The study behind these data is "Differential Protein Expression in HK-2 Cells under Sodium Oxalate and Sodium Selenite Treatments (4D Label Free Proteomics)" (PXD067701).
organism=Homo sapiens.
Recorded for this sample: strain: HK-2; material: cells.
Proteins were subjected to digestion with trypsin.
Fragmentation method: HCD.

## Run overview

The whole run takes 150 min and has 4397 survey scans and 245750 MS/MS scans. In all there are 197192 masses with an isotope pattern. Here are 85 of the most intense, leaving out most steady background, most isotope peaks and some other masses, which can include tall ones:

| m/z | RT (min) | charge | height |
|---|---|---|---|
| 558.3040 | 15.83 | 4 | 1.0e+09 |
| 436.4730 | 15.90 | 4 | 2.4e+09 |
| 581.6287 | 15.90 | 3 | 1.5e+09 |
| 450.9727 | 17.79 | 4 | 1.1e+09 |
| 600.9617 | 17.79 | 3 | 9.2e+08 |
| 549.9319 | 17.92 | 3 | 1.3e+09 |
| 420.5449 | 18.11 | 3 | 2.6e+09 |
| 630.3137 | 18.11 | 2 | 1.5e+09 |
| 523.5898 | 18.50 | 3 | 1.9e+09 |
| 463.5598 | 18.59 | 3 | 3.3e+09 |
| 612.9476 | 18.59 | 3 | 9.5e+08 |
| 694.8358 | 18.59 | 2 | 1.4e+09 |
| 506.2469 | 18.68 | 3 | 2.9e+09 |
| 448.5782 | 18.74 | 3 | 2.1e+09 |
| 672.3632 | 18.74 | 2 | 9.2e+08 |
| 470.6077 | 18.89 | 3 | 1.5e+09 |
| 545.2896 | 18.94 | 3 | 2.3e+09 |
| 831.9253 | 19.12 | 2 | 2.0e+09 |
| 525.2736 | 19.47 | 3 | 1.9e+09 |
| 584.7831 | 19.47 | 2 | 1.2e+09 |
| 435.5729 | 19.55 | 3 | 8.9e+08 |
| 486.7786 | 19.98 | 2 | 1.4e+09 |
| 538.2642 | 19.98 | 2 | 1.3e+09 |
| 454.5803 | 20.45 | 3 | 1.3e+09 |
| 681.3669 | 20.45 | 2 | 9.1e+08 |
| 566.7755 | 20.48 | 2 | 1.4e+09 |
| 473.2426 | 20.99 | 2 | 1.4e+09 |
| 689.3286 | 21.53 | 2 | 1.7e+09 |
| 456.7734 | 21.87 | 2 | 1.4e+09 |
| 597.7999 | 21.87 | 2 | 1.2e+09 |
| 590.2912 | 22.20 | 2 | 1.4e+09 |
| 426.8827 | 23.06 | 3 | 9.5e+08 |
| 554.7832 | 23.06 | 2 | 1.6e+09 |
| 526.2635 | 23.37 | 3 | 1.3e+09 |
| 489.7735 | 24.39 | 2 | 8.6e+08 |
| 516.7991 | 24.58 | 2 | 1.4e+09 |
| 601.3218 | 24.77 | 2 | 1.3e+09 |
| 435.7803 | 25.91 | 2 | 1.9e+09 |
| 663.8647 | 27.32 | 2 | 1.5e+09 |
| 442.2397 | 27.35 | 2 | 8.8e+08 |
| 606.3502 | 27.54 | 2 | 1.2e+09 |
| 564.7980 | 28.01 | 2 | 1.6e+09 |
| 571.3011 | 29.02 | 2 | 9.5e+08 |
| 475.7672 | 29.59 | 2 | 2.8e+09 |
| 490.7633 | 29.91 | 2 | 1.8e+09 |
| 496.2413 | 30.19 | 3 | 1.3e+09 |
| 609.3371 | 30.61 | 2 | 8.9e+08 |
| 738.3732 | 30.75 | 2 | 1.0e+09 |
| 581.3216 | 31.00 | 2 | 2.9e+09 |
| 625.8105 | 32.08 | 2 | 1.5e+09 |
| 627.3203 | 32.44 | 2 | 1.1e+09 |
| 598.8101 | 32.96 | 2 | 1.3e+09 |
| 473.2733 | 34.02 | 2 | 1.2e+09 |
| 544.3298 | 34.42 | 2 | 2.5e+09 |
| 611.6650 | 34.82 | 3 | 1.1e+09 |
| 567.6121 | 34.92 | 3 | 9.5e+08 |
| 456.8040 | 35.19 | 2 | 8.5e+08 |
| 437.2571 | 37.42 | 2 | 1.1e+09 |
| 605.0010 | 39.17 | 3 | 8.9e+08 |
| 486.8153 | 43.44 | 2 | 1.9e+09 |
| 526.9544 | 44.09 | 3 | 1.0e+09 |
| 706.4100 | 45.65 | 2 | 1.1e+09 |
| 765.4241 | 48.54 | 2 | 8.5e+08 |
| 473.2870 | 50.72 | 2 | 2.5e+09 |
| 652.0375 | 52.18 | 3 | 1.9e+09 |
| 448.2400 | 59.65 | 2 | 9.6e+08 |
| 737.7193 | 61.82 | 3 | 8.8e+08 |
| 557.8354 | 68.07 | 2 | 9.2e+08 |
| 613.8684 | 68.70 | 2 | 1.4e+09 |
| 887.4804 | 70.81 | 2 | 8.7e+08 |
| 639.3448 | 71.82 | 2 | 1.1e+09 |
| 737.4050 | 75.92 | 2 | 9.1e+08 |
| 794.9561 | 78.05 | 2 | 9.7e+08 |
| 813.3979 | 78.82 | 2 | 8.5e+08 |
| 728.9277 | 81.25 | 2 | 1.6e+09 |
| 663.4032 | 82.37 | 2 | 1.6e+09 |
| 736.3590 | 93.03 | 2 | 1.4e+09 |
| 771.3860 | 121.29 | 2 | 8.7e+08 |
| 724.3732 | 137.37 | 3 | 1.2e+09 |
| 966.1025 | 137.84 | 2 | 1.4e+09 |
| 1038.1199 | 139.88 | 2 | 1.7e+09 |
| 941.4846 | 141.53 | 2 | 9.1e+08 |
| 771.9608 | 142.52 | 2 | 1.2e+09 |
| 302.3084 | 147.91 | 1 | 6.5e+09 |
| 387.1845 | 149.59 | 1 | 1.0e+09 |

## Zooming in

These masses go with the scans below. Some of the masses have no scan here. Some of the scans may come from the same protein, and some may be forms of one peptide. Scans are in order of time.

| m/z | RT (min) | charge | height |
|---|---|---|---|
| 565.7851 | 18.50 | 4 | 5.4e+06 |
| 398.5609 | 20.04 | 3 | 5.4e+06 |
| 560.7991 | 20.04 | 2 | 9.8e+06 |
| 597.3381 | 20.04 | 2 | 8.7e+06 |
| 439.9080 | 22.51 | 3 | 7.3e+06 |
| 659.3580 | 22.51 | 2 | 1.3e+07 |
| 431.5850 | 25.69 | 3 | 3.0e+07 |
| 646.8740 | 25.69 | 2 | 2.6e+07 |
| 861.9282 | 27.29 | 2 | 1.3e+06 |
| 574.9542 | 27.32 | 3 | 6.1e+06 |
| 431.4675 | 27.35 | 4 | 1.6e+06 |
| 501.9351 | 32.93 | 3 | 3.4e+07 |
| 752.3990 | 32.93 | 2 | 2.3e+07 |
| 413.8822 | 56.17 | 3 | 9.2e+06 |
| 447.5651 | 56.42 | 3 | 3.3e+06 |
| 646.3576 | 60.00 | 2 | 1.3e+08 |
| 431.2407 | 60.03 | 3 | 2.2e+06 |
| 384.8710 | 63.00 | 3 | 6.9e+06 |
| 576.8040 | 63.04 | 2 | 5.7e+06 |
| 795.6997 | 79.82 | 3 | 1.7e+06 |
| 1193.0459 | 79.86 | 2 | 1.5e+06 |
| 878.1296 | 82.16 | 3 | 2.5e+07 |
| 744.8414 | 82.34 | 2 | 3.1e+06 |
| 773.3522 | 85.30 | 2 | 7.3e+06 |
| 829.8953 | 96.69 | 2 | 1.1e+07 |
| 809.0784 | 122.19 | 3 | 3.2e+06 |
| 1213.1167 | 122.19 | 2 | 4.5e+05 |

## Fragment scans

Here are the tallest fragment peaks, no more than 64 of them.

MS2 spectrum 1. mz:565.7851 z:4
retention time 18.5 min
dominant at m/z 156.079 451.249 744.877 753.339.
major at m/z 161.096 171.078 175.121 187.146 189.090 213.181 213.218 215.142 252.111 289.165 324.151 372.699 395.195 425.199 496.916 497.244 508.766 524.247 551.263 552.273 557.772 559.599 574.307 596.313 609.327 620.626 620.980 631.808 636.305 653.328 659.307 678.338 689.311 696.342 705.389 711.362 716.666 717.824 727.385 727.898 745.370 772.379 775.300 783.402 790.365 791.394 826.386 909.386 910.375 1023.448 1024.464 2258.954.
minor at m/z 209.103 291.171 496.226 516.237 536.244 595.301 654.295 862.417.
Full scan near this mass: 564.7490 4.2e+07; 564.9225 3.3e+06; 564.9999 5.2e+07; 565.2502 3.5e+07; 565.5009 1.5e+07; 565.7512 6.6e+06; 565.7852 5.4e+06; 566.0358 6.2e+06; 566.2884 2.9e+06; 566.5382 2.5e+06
Rank 1: LTWHAYPEDAENKEKETAK
Conf.: fairly confident
Protein: Chromobox protein homolog 5 (CBX5, P45973)
Explained peaks: 187.146 = a2, 215.142 = b2, 496.916 = y13^3, 551.263 = y14^3, 574.307 = y10^2, 609.327 = b5, 620.626 = y16^3, 631.808 = y11^2, 696.342 = y12^2, 705.389 = y6, 744.877 = y13^2, 772.379 = b6, 826.386 = y14^2

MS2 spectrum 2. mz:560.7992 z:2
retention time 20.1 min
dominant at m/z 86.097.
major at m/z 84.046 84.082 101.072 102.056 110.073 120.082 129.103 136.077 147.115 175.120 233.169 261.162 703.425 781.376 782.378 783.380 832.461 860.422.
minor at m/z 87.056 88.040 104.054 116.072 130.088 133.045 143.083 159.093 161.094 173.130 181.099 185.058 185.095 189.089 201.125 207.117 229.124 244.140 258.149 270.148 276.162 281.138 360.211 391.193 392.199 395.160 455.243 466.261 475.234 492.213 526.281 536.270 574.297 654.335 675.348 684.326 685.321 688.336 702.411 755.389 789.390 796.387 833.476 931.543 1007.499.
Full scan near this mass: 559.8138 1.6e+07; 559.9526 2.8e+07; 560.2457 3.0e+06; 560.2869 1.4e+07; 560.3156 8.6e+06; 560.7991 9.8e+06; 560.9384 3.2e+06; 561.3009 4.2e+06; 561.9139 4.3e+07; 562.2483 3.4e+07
Rank 1: IFANTVDNAR
Conf.: fairly confident
Protein: Keratin, type I cytoskeletal 18 (KRT18, P05783) (or a close relative)
Explained peaks: 86.097 = imm. L/I, 87.056 = imm. N, 88.040 = imm. D, 120.082 = imm. F, 175.120 = y1, 233.169 = a2, 261.162 = b2, 475.234 = y4, 574.297 = y5, 675.348 = y6, 789.390 = y7, 860.422 = y8, 1007.499 = y9

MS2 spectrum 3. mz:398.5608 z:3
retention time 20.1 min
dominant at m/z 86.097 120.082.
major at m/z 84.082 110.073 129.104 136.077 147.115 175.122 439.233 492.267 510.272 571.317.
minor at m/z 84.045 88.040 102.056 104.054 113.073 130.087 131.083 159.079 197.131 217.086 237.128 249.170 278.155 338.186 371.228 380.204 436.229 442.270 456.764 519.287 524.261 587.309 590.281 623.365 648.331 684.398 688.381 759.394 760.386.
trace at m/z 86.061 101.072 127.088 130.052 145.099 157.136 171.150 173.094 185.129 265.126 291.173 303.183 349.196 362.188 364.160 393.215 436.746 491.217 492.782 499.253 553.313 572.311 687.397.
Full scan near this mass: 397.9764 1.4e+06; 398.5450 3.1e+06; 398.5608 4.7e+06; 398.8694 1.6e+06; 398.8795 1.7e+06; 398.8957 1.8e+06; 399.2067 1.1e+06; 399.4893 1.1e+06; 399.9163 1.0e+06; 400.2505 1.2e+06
Rank 1: KLEAEIATYR
Conf.: confident
Protein: Keratin, type I cytoskeletal 18 (KRT18, P05783) (or a close relative)
Explained peaks: 84.045 = imm. E-H2O, 84.082 = imm. K-NH3, 86.097 = imm. L/I, 102.056 = imm. E, 136.077 = imm. Y, 175.122 = y1, 338.186 = y2, 371.228 = b3, 439.233 = y3, 442.270 = b4, 492.267 = y4-H2O, 510.272 = y4, 571.317 = b5, 623.365 = y5, 684.398 = b6

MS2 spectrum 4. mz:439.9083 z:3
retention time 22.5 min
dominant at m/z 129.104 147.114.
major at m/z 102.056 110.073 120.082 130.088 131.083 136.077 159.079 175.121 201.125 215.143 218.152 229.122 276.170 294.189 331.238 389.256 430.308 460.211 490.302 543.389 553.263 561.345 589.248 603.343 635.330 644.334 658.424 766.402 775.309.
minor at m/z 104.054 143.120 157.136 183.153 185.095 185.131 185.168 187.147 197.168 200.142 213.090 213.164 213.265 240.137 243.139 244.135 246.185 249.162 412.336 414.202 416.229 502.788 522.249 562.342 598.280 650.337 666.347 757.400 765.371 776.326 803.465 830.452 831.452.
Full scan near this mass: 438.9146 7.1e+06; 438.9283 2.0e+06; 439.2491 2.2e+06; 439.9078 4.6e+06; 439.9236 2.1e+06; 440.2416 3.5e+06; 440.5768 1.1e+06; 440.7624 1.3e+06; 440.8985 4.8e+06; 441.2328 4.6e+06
Rank 1: KDTDEADLVLAK
Conf.: confident
Protein: Chromobox protein homolog 5 (CBX5, P45973)
Explained peaks: 102.056 = imm. E, 129.104 = y1-H2O, 130.088 = y1-NH3, 147.114 = y1, 200.142 = y2-H2O, 201.125 = y2-NH3, 218.152 = y2, 244.135 = b2, 331.238 = y3, 430.308 = y4, 460.211 = b4, 543.389 = y5, 589.248 = b5, 658.424 = y6, 775.309 = b7

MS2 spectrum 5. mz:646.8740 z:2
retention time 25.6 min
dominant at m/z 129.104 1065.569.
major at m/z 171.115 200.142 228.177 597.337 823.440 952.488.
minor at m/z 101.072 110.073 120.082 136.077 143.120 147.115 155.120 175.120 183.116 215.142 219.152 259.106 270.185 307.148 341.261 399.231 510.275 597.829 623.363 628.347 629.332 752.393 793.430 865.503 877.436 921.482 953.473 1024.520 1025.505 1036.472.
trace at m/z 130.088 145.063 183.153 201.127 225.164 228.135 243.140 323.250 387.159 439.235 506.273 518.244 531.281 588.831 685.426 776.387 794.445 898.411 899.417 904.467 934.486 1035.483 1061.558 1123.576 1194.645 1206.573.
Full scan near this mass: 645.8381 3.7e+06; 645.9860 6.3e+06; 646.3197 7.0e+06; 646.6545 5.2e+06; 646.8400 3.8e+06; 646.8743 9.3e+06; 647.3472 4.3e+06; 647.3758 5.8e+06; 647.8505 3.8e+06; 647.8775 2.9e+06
Compared with scan 3, this peptide measures about 99.07 Da heavier. Shared peaks include that scan's y1, y3, y4 and y5.
Rank 1: VKLEAEIATYR
Conf.: confident
Protein: Keratin, type I cytoskeletal 18 (KRT18, P05783) (or a close relative)
Explained peaks: 136.077 = imm. Y, 175.120 = y1, 228.177 = b2, 323.250 = b3-H2O, 341.261 = b3, 439.235 = y3, 510.275 = y4, 588.831 = y10-NH3^2, 597.337 = y10^2, 623.363 = y5, 752.393 = y6, 823.440 = y7, 934.486 = y8-H2O, 952.488 = y8, 1065.569 = y9

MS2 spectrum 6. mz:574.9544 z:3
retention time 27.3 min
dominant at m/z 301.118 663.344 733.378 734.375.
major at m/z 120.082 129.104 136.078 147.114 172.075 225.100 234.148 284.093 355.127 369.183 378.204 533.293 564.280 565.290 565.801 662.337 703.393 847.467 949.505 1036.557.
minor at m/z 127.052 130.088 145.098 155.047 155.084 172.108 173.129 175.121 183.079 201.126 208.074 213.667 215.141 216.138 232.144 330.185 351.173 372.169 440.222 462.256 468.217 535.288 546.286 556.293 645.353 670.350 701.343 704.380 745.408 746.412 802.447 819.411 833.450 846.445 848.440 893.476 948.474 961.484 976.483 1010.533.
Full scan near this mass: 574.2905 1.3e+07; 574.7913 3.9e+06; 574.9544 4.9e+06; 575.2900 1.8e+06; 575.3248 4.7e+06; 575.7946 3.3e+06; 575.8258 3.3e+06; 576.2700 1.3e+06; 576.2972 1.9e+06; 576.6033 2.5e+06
Rank 1: SHFATAFYQHLADSK
Conf.: confident
Protein: Antithrombin-III (SERPINC1, P41361, Bos taurus), a common contaminant
Explained peaks: 120.082 = imm. F, 129.104 = y1-H2O, 130.088 = y1-NH3, 136.078 = imm. Y, 147.114 = y1, 216.138 = y2-H2O, 225.100 = b2, 234.148 = y2, 372.169 = b3, 533.293 = y5, 670.350 = y6, 961.484 = y8

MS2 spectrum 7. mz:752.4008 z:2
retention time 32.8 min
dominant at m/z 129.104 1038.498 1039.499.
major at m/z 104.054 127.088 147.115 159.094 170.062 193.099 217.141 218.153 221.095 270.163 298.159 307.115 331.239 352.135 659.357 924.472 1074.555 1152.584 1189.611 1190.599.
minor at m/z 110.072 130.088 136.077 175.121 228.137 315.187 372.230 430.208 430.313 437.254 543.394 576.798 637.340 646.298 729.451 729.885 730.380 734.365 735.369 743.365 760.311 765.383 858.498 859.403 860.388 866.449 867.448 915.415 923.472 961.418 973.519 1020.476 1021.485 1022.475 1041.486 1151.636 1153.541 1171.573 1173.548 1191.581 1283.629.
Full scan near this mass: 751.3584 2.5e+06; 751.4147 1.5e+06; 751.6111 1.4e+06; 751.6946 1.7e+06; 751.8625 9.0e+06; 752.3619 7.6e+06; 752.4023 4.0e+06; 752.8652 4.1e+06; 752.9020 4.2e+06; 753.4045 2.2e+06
Compared with scan 4, this peptide measures about 186.08 Da heavier. Recurring here: scan 4's y1, y2, y3, y4 and y5. Shifted by that mass: that scan's b2 to 430.208 (b3 here), b4 to 646.298 (b5 here).
Rank 1: WKDTDEADLVLAK
Conf.: confident
Protein: Chromobox protein homolog 5 (CBX5, P45973)
Explained peaks: 129.104 = y1-H2O, 130.088 = y1-NH3, 147.115 = y1, 159.094 = imm. W, 218.153 = y2, 298.159 = b2-NH3, 315.187 = b2, 331.239 = y3, 430.208 = b3, 430.313 = y4, 543.394 = y5, 646.298 = b5, 659.357 = y12^2, 729.451 = y7, 858.498 = y8, 961.418 = b8, 973.519 = y9, 1074.555 = y10, 1171.573 = y11-H2O, 1173.548 = b10, 1189.611 = y11

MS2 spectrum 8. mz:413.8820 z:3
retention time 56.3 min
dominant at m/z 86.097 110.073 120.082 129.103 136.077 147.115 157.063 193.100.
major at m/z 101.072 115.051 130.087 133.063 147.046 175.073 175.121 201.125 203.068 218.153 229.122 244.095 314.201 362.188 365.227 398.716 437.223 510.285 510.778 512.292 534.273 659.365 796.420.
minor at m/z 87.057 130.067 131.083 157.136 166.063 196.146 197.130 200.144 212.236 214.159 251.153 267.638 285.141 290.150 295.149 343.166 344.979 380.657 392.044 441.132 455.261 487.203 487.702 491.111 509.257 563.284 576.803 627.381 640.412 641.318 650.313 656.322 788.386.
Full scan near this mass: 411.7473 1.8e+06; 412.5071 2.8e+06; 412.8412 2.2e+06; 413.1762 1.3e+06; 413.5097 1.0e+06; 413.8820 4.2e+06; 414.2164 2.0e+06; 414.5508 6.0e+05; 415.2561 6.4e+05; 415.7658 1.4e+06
Rank 1: SDQIHFFFAK
Conf.: confident
Protein: Antithrombin-III (SERPINC1, P41361, Bos taurus), a common contaminant
Explained peaks: 86.097 = imm. L/I, 101.072 = imm. Q, 110.073 = imm. H, 120.082 = imm. F, 129.103 = y1-H2O, 130.087 = y1-NH3, 147.115 = y1, 175.073 = a2, 200.144 = y2-H2O, 201.125 = y2-NH3, 203.068 = b2, 218.153 = y2, 244.095 = int. DQ, 251.153 = int. IH, 285.141 = int. HF, 295.149 = int. FF, 365.227 = y3, 398.716 = y6^2, 455.261 = y7^2, 510.778 = y8-NH3^2, 512.292 = y4, 576.803 = y9^2, 659.365 = y5, 796.420 = y6

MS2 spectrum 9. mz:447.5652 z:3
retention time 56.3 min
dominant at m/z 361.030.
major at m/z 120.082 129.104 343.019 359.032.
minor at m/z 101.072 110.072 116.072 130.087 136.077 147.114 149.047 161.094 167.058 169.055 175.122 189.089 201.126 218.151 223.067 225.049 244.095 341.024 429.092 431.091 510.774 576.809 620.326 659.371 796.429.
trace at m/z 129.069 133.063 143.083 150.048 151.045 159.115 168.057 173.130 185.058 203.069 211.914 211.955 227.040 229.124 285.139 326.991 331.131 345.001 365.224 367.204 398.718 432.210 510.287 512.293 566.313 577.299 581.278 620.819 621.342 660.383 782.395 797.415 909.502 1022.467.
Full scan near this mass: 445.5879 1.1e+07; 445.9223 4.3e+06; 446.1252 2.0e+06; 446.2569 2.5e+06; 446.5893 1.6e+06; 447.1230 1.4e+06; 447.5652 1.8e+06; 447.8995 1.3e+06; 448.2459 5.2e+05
Against scan 8, this peptide measures about 101.05 Da heavier. Recurring here: that scan's y1, y2, y3, y4, y5, y6, y6^2 and y9^2.
Rank 1: TSDQIHFFFAK
Conf.: confident
Protein: Antithrombin-III (SERPINC1, P41361, Bos taurus), a common contaminant
Explained peaks: 101.072 = imm. Q, 110.072 = imm. H, 120.082 = imm. F, 129.104 = y1-H2O, 130.087 = y1-NH3, 147.114 = y1, 161.094 = a2, 189.089 = b2, 201.126 = y2-NH3, 218.151 = y2, 331.131 = int. SDQ, 365.224 = y3, 398.718 = y6^2, 432.210 = int. HFF, 510.774 = y8-NH3^2, 512.293 = y4, 576.809 = y9^2, 620.326 = y10^2, 659.371 = y5, 796.429 = y6, 909.502 = y7

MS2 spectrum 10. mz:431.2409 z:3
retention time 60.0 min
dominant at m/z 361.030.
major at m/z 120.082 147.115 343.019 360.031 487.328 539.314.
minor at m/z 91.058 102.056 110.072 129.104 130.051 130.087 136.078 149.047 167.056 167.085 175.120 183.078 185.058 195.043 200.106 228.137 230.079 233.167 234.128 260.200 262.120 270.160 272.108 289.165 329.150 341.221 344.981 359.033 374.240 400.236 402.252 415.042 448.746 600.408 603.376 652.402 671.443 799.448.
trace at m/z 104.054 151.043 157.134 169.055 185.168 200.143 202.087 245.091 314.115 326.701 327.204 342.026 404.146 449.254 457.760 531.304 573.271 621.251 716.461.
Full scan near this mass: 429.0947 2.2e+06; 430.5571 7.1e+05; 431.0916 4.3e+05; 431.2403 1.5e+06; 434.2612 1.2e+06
Rank 1: AQEYEALLNIK
Conf.: confident
Protein: Keratin, type I cytoskeletal 18 (KRT18, P05783) (or a close relative)
Explained peaks: 102.056 = imm. E, 129.104 = y1-H2O, 130.087 = y1-NH3, 136.078 = imm. Y, 147.115 = y1, 183.078 = b2-NH3, 200.106 = b2, 260.200 = y2, 329.150 = b3, 374.240 = y3, 487.328 = y4, 600.408 = y5, 621.251 = b5, 671.443 = y6

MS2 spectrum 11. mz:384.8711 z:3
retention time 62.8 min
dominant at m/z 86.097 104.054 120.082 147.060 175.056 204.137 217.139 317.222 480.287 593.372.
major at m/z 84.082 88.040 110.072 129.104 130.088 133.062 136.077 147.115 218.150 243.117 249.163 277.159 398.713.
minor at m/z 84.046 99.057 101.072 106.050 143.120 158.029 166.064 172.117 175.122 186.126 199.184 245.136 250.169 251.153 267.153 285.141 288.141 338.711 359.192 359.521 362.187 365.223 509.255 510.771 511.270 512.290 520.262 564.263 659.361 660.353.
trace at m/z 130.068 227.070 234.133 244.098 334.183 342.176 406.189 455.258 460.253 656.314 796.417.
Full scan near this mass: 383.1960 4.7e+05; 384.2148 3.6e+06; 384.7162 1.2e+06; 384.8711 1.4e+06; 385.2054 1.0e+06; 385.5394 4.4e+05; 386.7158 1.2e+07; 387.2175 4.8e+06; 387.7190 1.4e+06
Against scan 8, the neutral mass is about 87.03 Da lighter. Shared peaks include that scan's y1, y2, y3, y4, y5, y6, y6^2 and y7^2.
Rank 1: DQIHFFFAK
Conf.: confident
Protein: Antithrombin-III (SERPINC1, P41361, Bos taurus), a common contaminant
Explained peaks: 84.046 = imm. Q-NH3, 84.082 = imm. K-NH3, 86.097 = imm. L/I, 88.040 = a1, 101.072 = imm. Q, 110.072 = imm. H, 120.082 = imm. F, 129.104 = y1-H2O, 130.088 = y1-NH3, 147.115 = y1, 218.150 = y2, 227.070 = b2-NH3, 244.098 = b2, 365.223 = y3, 398.713 = y6^2, 455.258 = y7^2, 510.771 = y8-NH3^2, 511.270 = y8-NH3^2 13C, 512.290 = y4, 659.361 = y5, 796.417 = y6

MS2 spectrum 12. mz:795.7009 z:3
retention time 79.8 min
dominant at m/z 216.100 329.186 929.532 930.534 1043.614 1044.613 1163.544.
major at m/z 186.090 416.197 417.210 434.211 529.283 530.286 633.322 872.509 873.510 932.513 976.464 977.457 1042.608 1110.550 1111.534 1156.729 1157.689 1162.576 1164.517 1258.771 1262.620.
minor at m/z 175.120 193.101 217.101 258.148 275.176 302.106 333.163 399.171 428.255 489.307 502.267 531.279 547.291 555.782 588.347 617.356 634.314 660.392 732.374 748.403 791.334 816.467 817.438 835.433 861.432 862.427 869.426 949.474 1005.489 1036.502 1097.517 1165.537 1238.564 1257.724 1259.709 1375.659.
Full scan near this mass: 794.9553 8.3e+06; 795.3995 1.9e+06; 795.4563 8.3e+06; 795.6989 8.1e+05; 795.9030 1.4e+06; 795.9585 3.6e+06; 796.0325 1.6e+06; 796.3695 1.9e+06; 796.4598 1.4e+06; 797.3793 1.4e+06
Rank 1: DGEDFNLGDALDSSNSMQTIQK
Conf.: fairly confident
Protein: Keratin, type I cytoskeletal 18 (KRT18, P05783) (or a close relative)
Explained peaks: 258.148 = y2-NH3, 275.176 = y2, 489.307 = y4, 617.356 = y5, 748.403 = y6, 791.334 = b7, 817.438 = y7-H2O, 835.433 = y7, 949.474 = y8, 976.464 = y18-NH3^2, 1036.502 = y9, 1238.564 = y11

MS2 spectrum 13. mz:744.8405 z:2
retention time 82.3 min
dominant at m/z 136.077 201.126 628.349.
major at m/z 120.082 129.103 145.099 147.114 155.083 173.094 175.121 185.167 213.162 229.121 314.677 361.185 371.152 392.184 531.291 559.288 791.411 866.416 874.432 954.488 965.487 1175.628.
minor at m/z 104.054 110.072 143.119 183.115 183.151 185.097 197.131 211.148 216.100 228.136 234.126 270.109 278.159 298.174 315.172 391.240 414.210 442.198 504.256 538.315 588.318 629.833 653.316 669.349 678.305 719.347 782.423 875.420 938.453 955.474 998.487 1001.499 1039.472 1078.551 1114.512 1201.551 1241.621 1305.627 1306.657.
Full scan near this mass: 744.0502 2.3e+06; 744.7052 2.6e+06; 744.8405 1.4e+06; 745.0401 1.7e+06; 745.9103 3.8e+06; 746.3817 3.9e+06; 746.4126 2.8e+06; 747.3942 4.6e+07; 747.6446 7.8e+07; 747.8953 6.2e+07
Rank 1: ATDSC(cam)GDLMFLMK
Conf.: confident
Protein: Chromobox protein homolog 5 (CBX5, P45973)
Explained peaks: 104.054 = imm. M, 120.082 = imm. F, 129.103 = y1-H2O, 145.099 = a2, 147.114 = y1, 155.083 = b2-H2O, 173.094 = b2, 270.109 = b3-H2O, 278.159 = y2, 391.240 = y3, 538.315 = y4, 669.349 = y5, 782.423 = y6, 954.488 = y8, 1114.512 = y9, 1201.551 = y10

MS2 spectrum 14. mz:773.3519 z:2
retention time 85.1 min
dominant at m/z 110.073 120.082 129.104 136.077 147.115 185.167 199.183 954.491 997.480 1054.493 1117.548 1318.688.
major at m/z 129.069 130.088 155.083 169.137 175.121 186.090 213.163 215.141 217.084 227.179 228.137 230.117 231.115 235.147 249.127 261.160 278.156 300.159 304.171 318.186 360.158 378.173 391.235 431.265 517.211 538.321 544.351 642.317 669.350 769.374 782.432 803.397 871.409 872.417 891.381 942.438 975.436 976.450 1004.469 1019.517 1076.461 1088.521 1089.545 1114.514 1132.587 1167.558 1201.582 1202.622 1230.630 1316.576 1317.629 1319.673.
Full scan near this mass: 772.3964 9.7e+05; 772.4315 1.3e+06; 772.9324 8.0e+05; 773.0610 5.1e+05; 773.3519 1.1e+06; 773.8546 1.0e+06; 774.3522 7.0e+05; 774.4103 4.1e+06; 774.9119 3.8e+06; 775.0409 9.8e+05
Relative to scan 13, the neutral mass is about 57.02 Da heavier. Shared peaks include scan 13's y1, y2, y3, y5, y6, y8 and y9. Moved by the same mass: that scan's b2 to 230.117 (b3 here).
Rank 1: GATDSC(cam)GDLMFLMK
Conf.: confident
Protein: Chromobox protein homolog 5 (CBX5, P45973)
Explained peaks: 120.082 = imm. F, 129.069 = b2, 129.104 = y1-H2O, 130.088 = y1-NH3, 147.115 = y1, 230.117 = b3, 278.156 = y2, 391.235 = y3, 669.350 = y5, 782.432 = y6, 954.491 = y8, 1114.514 = y9, 1316.576 = y11

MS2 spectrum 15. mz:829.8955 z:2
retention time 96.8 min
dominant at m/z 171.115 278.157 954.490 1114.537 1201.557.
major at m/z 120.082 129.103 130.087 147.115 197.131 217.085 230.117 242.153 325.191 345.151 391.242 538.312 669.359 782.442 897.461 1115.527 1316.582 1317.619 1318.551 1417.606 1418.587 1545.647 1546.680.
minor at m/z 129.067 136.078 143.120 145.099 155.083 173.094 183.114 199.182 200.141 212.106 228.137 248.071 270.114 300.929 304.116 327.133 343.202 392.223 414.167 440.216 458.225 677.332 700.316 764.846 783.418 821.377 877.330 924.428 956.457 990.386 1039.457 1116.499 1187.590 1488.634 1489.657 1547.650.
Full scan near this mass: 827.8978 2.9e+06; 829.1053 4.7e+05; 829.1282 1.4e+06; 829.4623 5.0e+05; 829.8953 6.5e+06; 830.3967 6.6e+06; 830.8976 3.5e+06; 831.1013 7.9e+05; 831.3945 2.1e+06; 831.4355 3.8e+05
Relative to scan 14, the neutral mass is about 113.09 Da heavier. Shared peaks include scan 14's y1, y2, y3, y5, y6, y8 and y11. Shifted by that mass: that scan's b2 to 242.153 (b3 here), b3 to 343.202 (b4 here).
Rank 1: IGATDSC(cam)GDLMFLMK
Conf.: confident
Protein: Chromobox protein homolog 5 (CBX5, P45973)
Explained peaks: 120.082 = imm. F, 129.067 = int. GA, 129.103 = y1-H2O, 130.087 = y1-NH3, 143.120 = a2, 145.099 = int. AT-CO, 147.115 = y1, 155.083 = int. AT-H2O, 171.115 = b2, 173.094 = int. AT, 212.106 = int. GAT-H2O, 217.085 = int. TD, 230.117 = int. GAT, 242.153 = b3, 248.071 = int. SC(cam), 278.157 = y2, 304.116 = int. TDS, 325.191 = b4-H2O, 343.202 = b4, 391.242 = y3, 440.216 = b5-H2O, 458.225 = b5, 538.312 = y4, 669.359 = y5, 700.316 = y12-H2O^2, 764.846 = y14-NH3^2, 782.442 = y6, 821.377 = precursor-NH3^2, 897.461 = y7, 954.490 = y8, 1201.557 = y10, 1316.582 = y11

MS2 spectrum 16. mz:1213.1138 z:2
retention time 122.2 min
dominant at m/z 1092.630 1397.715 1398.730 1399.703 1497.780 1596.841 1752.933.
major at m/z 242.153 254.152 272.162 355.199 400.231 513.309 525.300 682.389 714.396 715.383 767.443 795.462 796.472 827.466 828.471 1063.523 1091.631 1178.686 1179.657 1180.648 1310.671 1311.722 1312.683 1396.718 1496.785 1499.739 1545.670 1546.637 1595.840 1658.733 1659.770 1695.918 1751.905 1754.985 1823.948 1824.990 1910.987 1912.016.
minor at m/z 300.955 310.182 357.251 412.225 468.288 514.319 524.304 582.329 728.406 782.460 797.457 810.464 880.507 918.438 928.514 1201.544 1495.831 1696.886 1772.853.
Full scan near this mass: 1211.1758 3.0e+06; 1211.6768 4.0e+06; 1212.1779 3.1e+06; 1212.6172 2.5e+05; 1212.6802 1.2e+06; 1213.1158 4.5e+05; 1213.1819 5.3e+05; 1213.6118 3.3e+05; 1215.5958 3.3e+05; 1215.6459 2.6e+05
Rank 1: GLEPEKIIGATDSC(cam)GDLMFLMK
Conf.: tentative
Protein: Chromobox protein homolog 5 (CBX5, P45973), if the peptide is right
Explained peaks: 272.162 = a3, 767.443 = b7, 880.507 = b8, 1063.523 = y19^2, 1201.544 = y10, 1545.670 = y14, 1658.733 = y15

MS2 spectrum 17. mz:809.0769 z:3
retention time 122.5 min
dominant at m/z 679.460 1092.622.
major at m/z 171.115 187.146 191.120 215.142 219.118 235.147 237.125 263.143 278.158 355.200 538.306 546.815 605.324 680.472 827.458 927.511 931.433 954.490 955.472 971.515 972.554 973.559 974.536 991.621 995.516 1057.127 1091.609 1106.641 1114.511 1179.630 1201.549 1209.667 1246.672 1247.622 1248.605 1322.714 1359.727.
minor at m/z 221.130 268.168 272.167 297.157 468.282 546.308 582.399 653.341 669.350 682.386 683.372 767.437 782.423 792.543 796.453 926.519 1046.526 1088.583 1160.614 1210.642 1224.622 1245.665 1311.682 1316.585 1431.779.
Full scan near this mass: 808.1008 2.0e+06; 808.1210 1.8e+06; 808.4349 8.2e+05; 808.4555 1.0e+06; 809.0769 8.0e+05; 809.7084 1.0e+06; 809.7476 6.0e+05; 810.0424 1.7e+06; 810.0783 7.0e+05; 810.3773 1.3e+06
Compared with scan 15, this peptide measures about 766.43 Da heavier. Recurring here: scan 15's y2, y4, y5, y6, y8, y10 and y11.
Rank 1: GLEPEKIIGATDSC(cam)GDLMFLMK
Conf.: fairly confident
Protein: Chromobox protein homolog 5 (CBX5, P45973)
Explained peaks: 171.115 = b2, 272.167 = a3, 278.158 = y2, 538.306 = y4, 546.308 = b11-H2O^2, 669.350 = y5, 767.437 = b7, 782.423 = y6, 954.490 = y8, 1091.609 = b11-H2O, 1114.511 = y9, 1201.549 = y10, 1311.682 = b13, 1316.585 = y11

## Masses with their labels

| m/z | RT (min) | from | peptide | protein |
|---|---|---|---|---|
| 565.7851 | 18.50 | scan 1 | LTWHAYPEDAENKEKETAK | CBX5 |
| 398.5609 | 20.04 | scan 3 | KLEAEIATYR | KRT18 (or a close relative) |
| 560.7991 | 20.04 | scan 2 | IFANTVDNAR | KRT18 (or a close relative) |
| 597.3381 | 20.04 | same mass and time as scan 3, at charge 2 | KLEAEIATYR | KRT18 (or a close relative) |
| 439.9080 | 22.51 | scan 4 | KDTDEADLVLAK | CBX5 |
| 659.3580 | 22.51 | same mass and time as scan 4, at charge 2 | KDTDEADLVLAK | CBX5 |
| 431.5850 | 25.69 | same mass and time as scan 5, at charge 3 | VKLEAEIATYR | KRT18 (or a close relative) |
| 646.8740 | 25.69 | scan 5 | VKLEAEIATYR | KRT18 (or a close relative) |
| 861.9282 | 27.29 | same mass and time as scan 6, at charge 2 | SHFATAFYQHLADSK | SERPINC1 of Bos taurus, a contaminant |
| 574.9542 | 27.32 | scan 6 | SHFATAFYQHLADSK | SERPINC1 of Bos taurus, a contaminant |
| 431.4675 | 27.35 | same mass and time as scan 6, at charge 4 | SHFATAFYQHLADSK | SERPINC1 of Bos taurus, a contaminant |
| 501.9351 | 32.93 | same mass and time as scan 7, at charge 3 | WKDTDEADLVLAK | CBX5 |
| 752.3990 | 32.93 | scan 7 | WKDTDEADLVLAK | CBX5 |
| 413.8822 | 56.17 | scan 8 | SDQIHFFFAK | SERPINC1 of Bos taurus, a contaminant |
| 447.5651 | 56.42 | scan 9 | TSDQIHFFFAK | SERPINC1 of Bos taurus, a contaminant |
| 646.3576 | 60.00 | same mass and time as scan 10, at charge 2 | AQEYEALLNIK | KRT18 (or a close relative) |
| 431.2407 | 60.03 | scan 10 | AQEYEALLNIK | KRT18 (or a close relative) |
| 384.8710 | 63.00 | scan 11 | DQIHFFFAK | SERPINC1 of Bos taurus, a contaminant |
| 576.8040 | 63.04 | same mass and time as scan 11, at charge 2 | DQIHFFFAK | SERPINC1 of Bos taurus, a contaminant |
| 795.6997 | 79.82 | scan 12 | DGEDFNLGDALDSSNSMQTIQK | KRT18 (or a close relative) |
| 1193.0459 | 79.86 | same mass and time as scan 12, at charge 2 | DGEDFNLGDALDSSNSMQTIQK | KRT18 (or a close relative) |
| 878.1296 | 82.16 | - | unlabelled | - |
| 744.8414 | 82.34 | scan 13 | ATDSC(cam)GDLMFLMK | CBX5 |
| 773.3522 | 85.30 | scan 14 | GATDSC(cam)GDLMFLMK | CBX5 |
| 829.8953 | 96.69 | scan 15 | IGATDSC(cam)GDLMFLMK | CBX5 |
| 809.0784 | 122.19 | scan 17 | GLEPEKIIGATDSC(cam)GDLMFLMK | CBX5 |
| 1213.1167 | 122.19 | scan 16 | GLEPEKIIGATDSC(cam)GDLMFLMK (uncertain) | CBX5, if the peptide is right |

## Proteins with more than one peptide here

- Scans 1, 4, 7, 13, 14, 15 and 17: 7 peptides of Chromobox protein homolog 5 (CBX5, P45973). These scans cover residues 120-154 and 172-190 of its 191 residues. Scan 16 may belong here too.
- Scans 2, 3, 5, 10 and 12: 5 peptides of Keratin, type I cytoskeletal 18 (KRT18, P05783). These scans cover residues 140-149, 360-381 and 386-407 of its 430 residues.
- Scans 6, 8, 9 and 11: 4 peptides of Antithrombin-III (SERPINC1, P41361, Bos taurus), a common contaminant. These scans cover residues 89-103 and 148-158 of its 465 residues.